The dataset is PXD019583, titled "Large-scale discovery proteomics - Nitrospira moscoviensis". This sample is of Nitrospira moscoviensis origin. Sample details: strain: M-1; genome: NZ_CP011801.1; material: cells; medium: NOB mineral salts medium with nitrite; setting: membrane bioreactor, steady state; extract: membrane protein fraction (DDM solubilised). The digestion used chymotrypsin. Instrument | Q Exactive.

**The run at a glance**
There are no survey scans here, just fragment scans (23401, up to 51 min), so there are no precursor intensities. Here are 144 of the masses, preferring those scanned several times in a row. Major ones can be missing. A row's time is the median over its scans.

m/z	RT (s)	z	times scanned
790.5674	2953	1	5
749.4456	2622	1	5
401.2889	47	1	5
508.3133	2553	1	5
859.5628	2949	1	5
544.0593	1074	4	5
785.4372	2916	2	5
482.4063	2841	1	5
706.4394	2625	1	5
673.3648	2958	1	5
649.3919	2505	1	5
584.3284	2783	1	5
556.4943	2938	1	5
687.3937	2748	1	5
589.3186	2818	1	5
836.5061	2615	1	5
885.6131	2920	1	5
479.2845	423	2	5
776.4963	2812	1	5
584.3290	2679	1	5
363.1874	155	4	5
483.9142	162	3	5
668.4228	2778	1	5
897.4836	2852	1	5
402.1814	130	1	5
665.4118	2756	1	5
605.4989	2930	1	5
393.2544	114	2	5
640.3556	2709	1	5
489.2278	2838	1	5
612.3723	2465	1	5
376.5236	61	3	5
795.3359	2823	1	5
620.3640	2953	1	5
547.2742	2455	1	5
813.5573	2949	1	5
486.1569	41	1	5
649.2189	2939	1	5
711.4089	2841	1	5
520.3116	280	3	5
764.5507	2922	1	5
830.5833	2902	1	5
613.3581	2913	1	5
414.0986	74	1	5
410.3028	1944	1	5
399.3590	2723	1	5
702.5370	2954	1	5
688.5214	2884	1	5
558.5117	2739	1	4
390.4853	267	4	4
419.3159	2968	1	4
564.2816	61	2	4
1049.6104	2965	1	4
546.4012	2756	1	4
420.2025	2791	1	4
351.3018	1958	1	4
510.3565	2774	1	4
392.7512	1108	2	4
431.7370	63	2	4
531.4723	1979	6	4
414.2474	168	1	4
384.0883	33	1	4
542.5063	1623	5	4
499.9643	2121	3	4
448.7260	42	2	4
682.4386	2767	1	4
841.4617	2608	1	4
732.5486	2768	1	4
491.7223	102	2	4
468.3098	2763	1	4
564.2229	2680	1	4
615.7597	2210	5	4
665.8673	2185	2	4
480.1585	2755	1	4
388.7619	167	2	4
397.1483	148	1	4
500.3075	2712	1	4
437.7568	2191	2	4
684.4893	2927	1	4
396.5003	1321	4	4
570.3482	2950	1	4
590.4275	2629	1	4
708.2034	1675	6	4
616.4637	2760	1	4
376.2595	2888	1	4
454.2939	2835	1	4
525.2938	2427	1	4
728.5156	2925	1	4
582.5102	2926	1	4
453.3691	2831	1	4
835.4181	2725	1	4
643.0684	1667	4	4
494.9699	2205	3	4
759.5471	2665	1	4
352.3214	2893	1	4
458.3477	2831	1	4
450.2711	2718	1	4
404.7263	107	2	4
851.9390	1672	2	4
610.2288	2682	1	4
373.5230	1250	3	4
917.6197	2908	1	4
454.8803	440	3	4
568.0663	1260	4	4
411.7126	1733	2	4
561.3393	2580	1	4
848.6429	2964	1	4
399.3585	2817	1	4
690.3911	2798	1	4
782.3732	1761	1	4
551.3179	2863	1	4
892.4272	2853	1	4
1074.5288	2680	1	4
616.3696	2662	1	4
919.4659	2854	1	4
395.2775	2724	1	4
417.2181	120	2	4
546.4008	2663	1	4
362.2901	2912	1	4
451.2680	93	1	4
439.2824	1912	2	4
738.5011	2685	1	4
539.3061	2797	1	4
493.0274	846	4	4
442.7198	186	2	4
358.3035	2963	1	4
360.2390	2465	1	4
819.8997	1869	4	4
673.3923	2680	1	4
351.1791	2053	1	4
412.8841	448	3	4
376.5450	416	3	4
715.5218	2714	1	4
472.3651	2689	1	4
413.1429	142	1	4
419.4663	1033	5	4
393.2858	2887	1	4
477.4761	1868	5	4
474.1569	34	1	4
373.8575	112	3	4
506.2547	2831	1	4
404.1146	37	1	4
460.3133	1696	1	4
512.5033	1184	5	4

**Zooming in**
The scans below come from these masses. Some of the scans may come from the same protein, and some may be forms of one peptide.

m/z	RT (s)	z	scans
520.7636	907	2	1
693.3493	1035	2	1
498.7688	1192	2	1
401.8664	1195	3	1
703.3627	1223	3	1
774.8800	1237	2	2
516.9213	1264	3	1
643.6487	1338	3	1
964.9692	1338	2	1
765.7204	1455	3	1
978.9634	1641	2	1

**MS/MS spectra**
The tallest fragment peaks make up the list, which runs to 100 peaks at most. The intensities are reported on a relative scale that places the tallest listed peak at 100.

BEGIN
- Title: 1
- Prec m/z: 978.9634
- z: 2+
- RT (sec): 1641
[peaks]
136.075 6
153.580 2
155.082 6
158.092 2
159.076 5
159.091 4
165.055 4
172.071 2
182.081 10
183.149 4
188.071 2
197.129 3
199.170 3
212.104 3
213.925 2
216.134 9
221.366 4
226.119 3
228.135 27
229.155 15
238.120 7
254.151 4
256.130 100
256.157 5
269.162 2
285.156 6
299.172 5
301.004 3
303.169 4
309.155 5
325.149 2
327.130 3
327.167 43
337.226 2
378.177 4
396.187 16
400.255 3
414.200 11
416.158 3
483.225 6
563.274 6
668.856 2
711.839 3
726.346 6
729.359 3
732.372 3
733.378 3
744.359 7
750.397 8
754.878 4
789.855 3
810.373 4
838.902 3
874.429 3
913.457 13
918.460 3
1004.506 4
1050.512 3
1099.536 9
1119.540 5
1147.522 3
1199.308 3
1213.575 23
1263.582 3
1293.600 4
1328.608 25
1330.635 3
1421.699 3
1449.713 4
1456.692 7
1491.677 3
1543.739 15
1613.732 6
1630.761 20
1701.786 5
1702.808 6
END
Match: (fo)-NLASSKDNWYRGAQGVY
Confidence: fairly high, 90%
Other contenders: none found
From: Alginate export domain-containing protein (NITMOv2_4425, A0A0K2GIM6)
Assignments: imm. Y 136.08, int(AS) 159.08, imm. W 159.09, y1 182.08, int(SK) 216.13, a2 228.14, b2-H2O 238.12, b2 256.13, int(QGV) 285.16, a3 299.17, int(SSK) 303.17, b3-H2O 309.16, b3 327.17, b4-H2O 396.19, b4 414.20, int(DNW) 416.16, b5-H2O 483.23, int(WYRG) 563.27, b7-H2O 726.35, b7 744.36, y7 750.40, b14^2 810.37, b15^2 838.90, y8 913.46, y9 1099.54, y10 1213.58, y11 1328.61, y12 1456.69, y13 1543.74, y14-NH3 1613.73, y14 1630.76, y15 1701.79

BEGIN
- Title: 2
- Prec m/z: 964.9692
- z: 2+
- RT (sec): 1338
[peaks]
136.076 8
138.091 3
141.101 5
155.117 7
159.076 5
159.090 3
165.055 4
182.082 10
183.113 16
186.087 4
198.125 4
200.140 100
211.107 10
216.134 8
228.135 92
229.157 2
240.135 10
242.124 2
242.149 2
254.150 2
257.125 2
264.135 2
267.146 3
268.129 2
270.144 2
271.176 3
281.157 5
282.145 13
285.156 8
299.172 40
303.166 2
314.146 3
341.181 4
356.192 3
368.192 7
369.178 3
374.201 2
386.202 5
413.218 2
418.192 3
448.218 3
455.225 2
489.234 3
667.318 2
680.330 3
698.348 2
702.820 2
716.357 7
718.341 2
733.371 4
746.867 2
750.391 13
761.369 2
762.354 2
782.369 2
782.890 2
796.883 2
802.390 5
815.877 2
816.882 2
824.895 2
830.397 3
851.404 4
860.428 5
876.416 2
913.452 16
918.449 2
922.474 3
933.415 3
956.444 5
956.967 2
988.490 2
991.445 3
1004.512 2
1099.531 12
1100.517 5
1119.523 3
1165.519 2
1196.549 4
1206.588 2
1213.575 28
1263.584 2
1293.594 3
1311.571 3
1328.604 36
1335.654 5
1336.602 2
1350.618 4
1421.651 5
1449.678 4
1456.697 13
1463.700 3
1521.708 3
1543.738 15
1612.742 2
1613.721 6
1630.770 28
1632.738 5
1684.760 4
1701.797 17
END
Relative to scan 1, this peptide measures about 27.99 Da lighter. Recurring here: scan 1's y8, y9, y10, y11, y12, y13, y14 and y15. Shifted by that mass, divided by the ion's charge: scan 1's b2 to 228.14, b3 to 299.17, b4 to 386.20, b7 to 716.36, b15^2 to 824.90.
Match: NLASSKDNWYRGAQGVY
Confidence: high, 99%
Other contenders: none found
From: Alginate export domain-containing protein (NITMOv2_4425, A0A0K2GIM6)
Assignments: imm. Y 136.08, int(AS) 159.08, imm. W 159.09, y1 182.08, int(QG) 186.09, int(SK-H2O) 198.13, a2 200.14, b2-NH3 211.11, int(SK) 216.13, b2 228.14, int(GAQ) 257.13, a3 271.18, b3-H2O 281.16, b3-NH3 282.15, int(QGV) 285.16, b3 299.17, int(SSK) 303.17, int(GAQG) 314.15, int(AQGV) 356.19, b4-H2O 368.19, b4-NH3 369.18, int(ASSK) 374.20, b4 386.20, int(SSKD) 418.19, y4-H2O 448.22, b5-H2O 455.23, b7-H2O 698.35, b7 716.36, y7-NH3 733.37, y7 750.39, y14^2 815.88, b15^2 824.90, b8 830.40, y15^2 851.40, y8 913.45, precursor-NH3^2 956.44, y9 1099.53, y10-NH3 1196.55, y10 1213.58, y11-NH3 1311.57, y11 1328.60, b11 1335.65, y12 1456.70, b13 1463.70, y13 1543.74, y14-H2O 1612.74, y14-NH3 1613.72, y14 1630.77, y15-NH3 1684.76, y15 1701.80

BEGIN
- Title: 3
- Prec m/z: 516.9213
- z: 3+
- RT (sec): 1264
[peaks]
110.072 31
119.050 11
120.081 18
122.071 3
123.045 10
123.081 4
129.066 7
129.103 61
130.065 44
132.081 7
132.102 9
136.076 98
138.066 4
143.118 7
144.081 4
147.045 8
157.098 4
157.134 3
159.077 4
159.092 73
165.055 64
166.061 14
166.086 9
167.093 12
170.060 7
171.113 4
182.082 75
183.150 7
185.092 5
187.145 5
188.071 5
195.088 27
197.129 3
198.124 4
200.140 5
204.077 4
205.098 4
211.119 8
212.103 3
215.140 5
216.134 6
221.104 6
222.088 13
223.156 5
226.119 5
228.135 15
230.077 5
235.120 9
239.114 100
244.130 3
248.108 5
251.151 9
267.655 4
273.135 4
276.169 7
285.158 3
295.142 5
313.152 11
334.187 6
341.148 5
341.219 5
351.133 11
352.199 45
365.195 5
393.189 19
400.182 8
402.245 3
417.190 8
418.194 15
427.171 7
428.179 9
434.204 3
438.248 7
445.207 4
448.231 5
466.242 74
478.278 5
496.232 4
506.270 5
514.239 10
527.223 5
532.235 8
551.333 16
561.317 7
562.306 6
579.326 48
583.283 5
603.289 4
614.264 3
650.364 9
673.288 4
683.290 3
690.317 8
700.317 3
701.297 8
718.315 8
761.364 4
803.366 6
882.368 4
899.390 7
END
Match: THLNLASSKDNWY
Confidence: high, 99%
Other contenders: none found
From: Alginate export domain-containing protein (NITMOv2_4425, A0A0K2GIM6)
Assignments: imm. H 110.07, imm. Y 136.08, int(AS) 159.08, imm. W 159.09, y1 182.08, int(SK-H2O) 198.12, int(LN-CO) 200.14, a2 211.12, int(SK) 216.13, b2-H2O 221.10, int(HL-CO) 223.16, int(LN) 228.14, int(DN) 230.08, b2 239.11, int(KD) 244.13, int(HL) 251.15, b3-H2O 334.19, int(LNL) 341.22, b3 352.20, int(HLN) 365.20, int(SSKD) 418.19, a4 438.25, int(SKDN) 445.21, b4-H2O 448.23, b4 466.24, int(HLNL) 478.28, a5 551.33, b5-H2O 561.32, b5 579.33, b6 650.36, y7-NH3 882.37, y7 899.39

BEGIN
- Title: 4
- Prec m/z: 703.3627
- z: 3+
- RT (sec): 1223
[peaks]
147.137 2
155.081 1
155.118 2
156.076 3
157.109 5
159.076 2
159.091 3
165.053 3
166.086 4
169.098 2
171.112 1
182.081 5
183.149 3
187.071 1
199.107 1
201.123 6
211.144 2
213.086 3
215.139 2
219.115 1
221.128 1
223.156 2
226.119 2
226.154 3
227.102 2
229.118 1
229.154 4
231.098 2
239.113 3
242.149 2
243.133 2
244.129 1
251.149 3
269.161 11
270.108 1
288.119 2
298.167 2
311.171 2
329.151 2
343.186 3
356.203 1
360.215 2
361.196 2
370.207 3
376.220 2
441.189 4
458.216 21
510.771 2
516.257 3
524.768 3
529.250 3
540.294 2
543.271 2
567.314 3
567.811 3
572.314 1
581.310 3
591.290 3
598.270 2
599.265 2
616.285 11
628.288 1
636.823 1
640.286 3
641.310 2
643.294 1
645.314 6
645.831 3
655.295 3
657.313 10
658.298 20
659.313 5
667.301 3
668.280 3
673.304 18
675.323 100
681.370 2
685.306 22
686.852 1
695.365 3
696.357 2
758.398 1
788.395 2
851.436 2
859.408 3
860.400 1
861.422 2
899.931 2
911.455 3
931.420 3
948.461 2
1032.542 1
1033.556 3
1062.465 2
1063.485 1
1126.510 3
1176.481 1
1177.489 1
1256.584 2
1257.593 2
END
Match: QARPTKNDHIEVWYTHL
Confidence: fairly high, 90%
Other contenders: none found
From: Alginate export domain-containing protein (NITMOv2_4425, A0A0K2GIM6)
Assignments: imm. W 159.09, y2-H2O 251.15, y2 269.16, b3 356.20, y3 370.21, b9-NH3^2 516.26, b9^2 524.77, b10-H2O^2 572.31, b10^2 581.31, b11-H2O^2 636.82, b11^2 645.83, b12-NH3^2 686.85, b12^2 695.37, b13^2 788.40, b14-NH3^2 861.42, b8 911.46

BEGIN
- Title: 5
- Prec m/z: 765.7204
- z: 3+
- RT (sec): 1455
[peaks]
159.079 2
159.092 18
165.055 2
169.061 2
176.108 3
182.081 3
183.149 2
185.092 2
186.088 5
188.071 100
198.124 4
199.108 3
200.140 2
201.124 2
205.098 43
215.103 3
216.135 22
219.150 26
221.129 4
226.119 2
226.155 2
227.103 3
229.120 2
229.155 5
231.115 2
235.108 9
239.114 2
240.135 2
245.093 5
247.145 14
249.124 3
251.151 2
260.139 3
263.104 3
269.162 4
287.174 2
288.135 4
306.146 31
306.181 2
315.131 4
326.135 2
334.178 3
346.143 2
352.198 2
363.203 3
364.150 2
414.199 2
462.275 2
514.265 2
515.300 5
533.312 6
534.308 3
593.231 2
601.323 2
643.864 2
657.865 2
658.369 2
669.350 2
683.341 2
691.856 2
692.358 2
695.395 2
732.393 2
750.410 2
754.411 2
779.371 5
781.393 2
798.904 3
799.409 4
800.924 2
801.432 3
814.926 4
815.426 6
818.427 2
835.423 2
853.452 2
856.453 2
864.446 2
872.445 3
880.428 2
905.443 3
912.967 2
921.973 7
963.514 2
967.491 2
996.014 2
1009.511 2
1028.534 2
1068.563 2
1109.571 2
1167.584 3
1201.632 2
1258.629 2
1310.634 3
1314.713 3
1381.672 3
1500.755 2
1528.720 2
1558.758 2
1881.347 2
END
Match: VFSKASNTKTHIGQEVDFTW
Confidence: high, 99%
Other contenders: none found
From: Alginate export domain-containing protein (NITMOv2_4425, A0A0K2GIM6)
Assignments: imm. W 159.09, y1 205.10, a2 219.15, b2 247.15, int(SKA-H2O) 269.16, int(SKA) 287.17, y2-H2O 288.14, y2 306.15, a3 306.18, int(GQE) 315.13, b3 334.18, int(DFT-H2O) 346.14, int(THI) 352.20, int(FSK) 363.20, int(DFT) 364.15, int(GQEV) 414.20, b4 462.28, b5-H2O 515.30, b5 533.31, b11^2 601.32, b12^2 657.87, b12^2 13C 658.37, b14^2 750.41, y13^2 781.39, b15^2 814.93, b15^2 13C 815.43, b8 835.42, b16^2 864.45, b17-H2O^2 912.97, b17^2 921.97, b9 963.51, b11 1201.63, b12 1314.71

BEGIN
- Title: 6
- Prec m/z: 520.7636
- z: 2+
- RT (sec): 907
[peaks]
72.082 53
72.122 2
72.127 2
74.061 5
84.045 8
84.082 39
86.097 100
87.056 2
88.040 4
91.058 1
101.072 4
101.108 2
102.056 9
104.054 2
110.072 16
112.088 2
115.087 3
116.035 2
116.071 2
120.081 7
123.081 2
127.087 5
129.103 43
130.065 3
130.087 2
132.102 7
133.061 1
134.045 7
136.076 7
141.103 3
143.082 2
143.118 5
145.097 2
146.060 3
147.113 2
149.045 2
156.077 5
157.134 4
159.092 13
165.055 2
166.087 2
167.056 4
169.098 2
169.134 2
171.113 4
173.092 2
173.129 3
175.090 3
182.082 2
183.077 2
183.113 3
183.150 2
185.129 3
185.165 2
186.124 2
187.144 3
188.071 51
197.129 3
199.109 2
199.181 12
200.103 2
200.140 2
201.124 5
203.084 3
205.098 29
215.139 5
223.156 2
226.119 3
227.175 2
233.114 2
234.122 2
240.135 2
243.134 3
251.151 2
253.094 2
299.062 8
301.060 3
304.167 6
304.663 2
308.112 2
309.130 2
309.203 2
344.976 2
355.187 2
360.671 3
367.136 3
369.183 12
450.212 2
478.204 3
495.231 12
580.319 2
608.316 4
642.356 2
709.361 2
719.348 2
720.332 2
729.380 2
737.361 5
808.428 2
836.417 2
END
Match: KNDHIEVW
Confidence: fairly high, 95%
Other contenders: none found
From: Alginate export domain-containing protein (NITMOv2_4425, A0A0K2GIM6)
Assignments: imm. V 72.08, imm. E-H2O 84.05, imm. K-NH3 84.08, imm. L/I 86.10, imm. N 87.06, imm. D 88.04, a1 101.11, imm. E 102.06, imm. H 110.07, imm. W 159.09, y1 205.10, int(IE-CO) 215.14, int(HI-CO) 223.16, b2-NH3 226.12, int(IE) 243.13, int(HI) 251.15, int(DH) 253.09, y2 304.17, b5^2 304.66, b6-NH3^2 360.67, int(NDH) 367.14, b6^2 369.18, b4-NH3 478.20, b4 495.23, a5 580.32, b5 608.32, a6 709.36, b6-H2O 719.35, b6-NH3 720.33, b6 737.36

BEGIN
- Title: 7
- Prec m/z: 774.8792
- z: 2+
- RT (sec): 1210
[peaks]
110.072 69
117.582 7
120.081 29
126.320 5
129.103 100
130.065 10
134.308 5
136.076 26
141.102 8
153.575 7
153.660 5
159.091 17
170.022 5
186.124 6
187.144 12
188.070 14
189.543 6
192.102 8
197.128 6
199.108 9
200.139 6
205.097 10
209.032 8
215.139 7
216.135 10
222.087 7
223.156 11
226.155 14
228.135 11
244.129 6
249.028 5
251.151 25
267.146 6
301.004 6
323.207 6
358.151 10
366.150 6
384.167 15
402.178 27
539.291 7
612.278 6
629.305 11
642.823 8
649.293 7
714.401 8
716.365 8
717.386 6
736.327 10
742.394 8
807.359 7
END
Match: YTHLNLASSKDNW
Confidence: high, 99%
Other contenders: none found
From: Alginate export domain-containing protein (NITMOv2_4425, A0A0K2GIM6)
Assignments: imm. H 110.07, imm. Y 136.08, imm. W 159.09, y1 205.10, b3-H2O 384.17, b3 402.18, b5-NH3 612.28, b5 629.31, y11^2 642.82, y5 649.29, y6 736.33, b6 742.39, y7 807.36

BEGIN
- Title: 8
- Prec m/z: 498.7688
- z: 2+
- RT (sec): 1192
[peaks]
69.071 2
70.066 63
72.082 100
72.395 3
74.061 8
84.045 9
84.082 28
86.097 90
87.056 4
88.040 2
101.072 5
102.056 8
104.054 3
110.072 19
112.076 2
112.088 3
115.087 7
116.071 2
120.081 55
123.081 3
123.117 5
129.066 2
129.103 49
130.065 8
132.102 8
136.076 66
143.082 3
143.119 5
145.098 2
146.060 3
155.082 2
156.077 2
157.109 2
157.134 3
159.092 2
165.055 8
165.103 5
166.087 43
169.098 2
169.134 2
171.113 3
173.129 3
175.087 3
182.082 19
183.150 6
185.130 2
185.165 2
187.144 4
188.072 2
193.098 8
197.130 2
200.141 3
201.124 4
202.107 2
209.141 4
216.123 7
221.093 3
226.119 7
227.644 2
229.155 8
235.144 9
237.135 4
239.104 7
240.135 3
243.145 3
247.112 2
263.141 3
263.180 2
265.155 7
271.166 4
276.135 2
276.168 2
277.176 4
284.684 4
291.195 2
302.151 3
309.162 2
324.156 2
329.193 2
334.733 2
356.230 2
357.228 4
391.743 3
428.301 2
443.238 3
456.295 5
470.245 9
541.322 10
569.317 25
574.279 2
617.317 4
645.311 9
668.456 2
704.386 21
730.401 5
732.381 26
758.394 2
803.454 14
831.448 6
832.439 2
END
Match: RGAQGVYVF
Confidence: very low, 35%
Other contenders: none found
From: Alginate export domain-containing protein (NITMOv2_4425, A0A0K2GIM6), if the peptide is right
Assignments: imm. V 72.08, imm. Q-NH3 84.05, imm. Q 101.07, imm. R-NH3 112.09, imm. F 120.08, imm. Y 136.08, y1 166.09, y2 265.16, b5 470.25, a6 541.32, b6 569.32, a7 704.39, b7 732.38, a8 803.45, b8 831.45

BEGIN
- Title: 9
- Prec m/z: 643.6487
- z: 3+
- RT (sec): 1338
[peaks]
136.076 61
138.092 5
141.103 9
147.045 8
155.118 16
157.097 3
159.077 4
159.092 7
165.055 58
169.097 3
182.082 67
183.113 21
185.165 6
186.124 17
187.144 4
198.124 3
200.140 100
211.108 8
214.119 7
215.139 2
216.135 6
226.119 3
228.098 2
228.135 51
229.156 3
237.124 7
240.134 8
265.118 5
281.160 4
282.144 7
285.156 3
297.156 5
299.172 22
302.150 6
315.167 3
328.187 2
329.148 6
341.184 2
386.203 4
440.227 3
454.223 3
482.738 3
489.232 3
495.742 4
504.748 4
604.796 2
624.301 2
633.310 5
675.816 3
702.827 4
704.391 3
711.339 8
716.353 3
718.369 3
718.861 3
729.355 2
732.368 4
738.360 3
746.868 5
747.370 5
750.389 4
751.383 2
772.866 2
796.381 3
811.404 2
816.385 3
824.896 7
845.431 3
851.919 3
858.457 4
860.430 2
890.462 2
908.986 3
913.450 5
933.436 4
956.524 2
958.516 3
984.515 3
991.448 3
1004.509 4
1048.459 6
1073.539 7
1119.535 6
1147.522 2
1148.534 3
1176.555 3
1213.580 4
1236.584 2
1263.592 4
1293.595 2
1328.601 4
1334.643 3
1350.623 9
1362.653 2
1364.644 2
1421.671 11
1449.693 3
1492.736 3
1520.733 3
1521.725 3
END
Same neutral mass as scan 2, at another charge and at about the same time. Shared peaks include scan 2's b4, b7, b15^2, y1, y7, y8, y10 and y11.
Match: NLASSKDNWYRGAQGVY
Confidence: high, 99%
Other contenders: none found
From: Alginate export domain-containing protein (NITMOv2_4425, A0A0K2GIM6)
Assignments: imm. Y 136.08, int(GV) 157.10, int(AS) 159.08, imm. W 159.09, y1 182.08, int(SK-H2O) 198.12, a2 200.14, b2-NH3 211.11, int(SK) 216.14, b2 228.14, b3-H2O 281.16, b3-NH3 282.14, int(QGV) 285.16, b3 299.17, b4 386.20, b7 716.35, y7 750.39, b14^2 796.38, b15-NH3^2 816.39, b15^2 824.90, y8 913.45, y10 1213.58, y11 1328.60
Probable co-eluting peptide: NVDLGRDHTLF [z=2] - b2 214.12, b3 329.15, y7 845.43, y8 958.52, y9 1073.54

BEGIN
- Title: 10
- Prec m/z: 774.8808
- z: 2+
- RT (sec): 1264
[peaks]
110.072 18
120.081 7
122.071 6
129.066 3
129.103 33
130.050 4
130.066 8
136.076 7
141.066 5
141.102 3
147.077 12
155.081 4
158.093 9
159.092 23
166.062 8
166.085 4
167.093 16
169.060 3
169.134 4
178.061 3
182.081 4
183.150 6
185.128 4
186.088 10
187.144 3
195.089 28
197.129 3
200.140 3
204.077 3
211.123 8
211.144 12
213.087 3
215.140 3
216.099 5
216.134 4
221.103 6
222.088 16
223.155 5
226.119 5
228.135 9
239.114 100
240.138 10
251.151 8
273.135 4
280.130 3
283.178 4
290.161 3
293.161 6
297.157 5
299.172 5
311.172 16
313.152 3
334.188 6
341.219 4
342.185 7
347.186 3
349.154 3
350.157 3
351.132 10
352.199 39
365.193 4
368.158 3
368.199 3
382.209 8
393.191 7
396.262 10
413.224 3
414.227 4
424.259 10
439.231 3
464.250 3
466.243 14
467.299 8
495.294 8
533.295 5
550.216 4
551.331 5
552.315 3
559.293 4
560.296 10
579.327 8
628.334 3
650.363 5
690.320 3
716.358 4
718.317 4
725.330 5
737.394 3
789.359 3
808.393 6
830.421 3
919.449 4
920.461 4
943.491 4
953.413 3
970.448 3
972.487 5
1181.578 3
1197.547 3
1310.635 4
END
The same neutral mass as scan 3, at another charge and at about the same time. The peaks in common include scan 3's b2, b3, b4, b5, b6 and y1.
Match: THLNLASSKDNWY
Confidence: high, 99%
Other contenders: none found
From: Alginate export domain-containing protein (NITMOv2_4425, A0A0K2GIM6)
Assignments: imm. H 110.07, imm. Y 136.08, imm. W 159.09, y1 182.08, a2 211.12, b2-H2O 221.10, b2 239.11, int(NLA) 299.17, b3-H2O 334.19, int(LNL) 341.22, b3 352.20, int(HLN) 365.19, y2 368.16, b4 466.24, a5 551.33, b5 579.33, b6 650.36, y5 725.33, b7 737.39, y8-NH3 953.41, b11 1181.58, y10 1197.55, y11 1310.64

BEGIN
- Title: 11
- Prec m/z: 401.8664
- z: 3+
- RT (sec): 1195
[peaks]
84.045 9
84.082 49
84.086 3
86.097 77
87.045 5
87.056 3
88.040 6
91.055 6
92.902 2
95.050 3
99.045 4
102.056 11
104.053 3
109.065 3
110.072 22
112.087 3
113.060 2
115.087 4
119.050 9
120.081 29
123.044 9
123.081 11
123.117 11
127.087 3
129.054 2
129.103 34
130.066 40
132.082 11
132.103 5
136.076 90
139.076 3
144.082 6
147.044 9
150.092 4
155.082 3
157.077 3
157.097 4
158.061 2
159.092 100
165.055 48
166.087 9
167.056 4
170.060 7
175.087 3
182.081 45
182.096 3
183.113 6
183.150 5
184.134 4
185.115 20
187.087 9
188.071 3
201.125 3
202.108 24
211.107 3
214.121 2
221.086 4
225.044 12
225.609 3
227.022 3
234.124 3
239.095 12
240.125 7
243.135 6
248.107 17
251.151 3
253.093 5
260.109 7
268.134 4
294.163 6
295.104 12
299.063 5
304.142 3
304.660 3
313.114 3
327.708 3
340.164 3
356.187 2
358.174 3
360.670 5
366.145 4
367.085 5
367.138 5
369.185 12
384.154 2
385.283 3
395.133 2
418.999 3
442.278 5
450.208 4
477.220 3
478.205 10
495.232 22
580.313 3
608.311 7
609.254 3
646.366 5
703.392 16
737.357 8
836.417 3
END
Against scan 6, the neutral mass is about 163.06 Da heavier. The peaks in common include that scan's b4, b5, b5^2, b6 and b6^2.
Match: KNDHIEVWY
Confidence: fairly high, 90%
Other contenders: none found
From: Alginate export domain-containing protein (NITMOv2_4425, A0A0K2GIM6)
Assignments: imm. E-H2O 84.05, imm. K-NH3 84.08, imm. L/I 86.10, imm. N 87.06, imm. D 88.04, imm. E 102.06, imm. H 110.07, imm. Y 136.08, imm. W 159.09, y1 182.08, b5^2 304.66, b3-H2O 340.16, b3 358.17, b6-NH3^2 360.67, int(NDH) 367.14, b6^2 369.19, b4-H2O 477.22, b4-NH3 478.21, b4 495.23, b5 608.31, b6 737.36, b7 836.42

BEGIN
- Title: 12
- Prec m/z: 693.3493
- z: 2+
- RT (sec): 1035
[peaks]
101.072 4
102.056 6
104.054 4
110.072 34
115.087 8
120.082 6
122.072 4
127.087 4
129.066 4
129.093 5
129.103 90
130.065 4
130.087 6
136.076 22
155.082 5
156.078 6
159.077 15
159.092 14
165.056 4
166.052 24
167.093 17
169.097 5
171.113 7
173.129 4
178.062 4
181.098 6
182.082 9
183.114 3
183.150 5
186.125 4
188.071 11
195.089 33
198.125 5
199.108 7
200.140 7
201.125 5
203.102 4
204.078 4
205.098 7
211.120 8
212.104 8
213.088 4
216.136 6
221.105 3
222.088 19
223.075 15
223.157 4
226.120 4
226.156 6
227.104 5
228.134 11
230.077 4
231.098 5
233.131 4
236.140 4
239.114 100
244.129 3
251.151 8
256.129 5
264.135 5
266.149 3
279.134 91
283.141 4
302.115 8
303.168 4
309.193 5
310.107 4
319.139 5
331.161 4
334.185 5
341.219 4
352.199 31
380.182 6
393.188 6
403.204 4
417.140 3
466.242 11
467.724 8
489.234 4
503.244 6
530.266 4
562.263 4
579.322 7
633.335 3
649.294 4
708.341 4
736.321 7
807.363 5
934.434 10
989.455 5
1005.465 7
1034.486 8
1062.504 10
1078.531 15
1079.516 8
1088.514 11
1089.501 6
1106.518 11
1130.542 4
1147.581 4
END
Relative to scan 3, this peptide measures about 163.06 Da lighter. The peaks in common include that scan's b2, b3, b4 and b5. Moved by the same mass: that scan's y7 to 736.32 (y6 here).
Match: THLNLASSKDNW
Confidence: high, 99%
Other contenders: none found
From: Alginate export domain-containing protein (NITMOv2_4425, A0A0K2GIM6)
Assignments: imm. H 110.07, imm. W 159.09, y1 205.10, a2 211.12, b2-H2O 221.11, b2 239.11, y2-NH3 302.12, int(SSK) 303.17, y2 319.14, int(SKD) 331.16, b3-H2O 334.19, int(LNL) 341.22, b3 352.20, y3-NH3 417.14, b4 466.24, y4 562.26, b5 579.32, b6-NH3 633.34, y5 649.29, y6 736.32, y7 807.36, y9 1034.49, y10-NH3 1130.54, y10 1147.58

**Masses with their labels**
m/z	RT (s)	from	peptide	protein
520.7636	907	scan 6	KNDHIEVW	Alginate export domain-containing protein (A0A0K2GIM6)
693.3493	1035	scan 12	THLNLASSKDNW	Alginate export domain-containing protein (A0A0K2GIM6)
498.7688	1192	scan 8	RGAQGVYVF (only a guess)	Alginate export domain-containing protein (A0A0K2GIM6), if the peptide is right
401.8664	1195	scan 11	KNDHIEVWY	Alginate export domain-containing protein (A0A0K2GIM6)
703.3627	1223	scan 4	QARPTKNDHIEVWYTHL	Alginate export domain-containing protein (A0A0K2GIM6)
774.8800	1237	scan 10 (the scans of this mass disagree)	THLNLASSKDNWY	Alginate export domain-containing protein (A0A0K2GIM6)
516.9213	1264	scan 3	THLNLASSKDNWY	Alginate export domain-containing protein (A0A0K2GIM6)
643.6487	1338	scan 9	NLASSKDNWYRGAQGVY	Alginate export domain-containing protein (A0A0K2GIM6)
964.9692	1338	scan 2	NLASSKDNWYRGAQGVY	Alginate export domain-containing protein (A0A0K2GIM6)
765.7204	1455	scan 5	VFSKASNTKTHIGQEVDFTW	Alginate export domain-containing protein (A0A0K2GIM6)
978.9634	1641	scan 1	(fo)-NLASSKDNWYRGAQGVY	Alginate export domain-containing protein (A0A0K2GIM6)

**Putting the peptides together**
- Scans 1, 2, 3, 4, 5, 6, 7, 9, 10, 11 and 12: 8 peptides of Alginate export domain-containing protein (NITMOv2_4425, A0A0K2GIM6). These scans cover residues 470-523 of its 568 residues. Scan 8 may belong here too.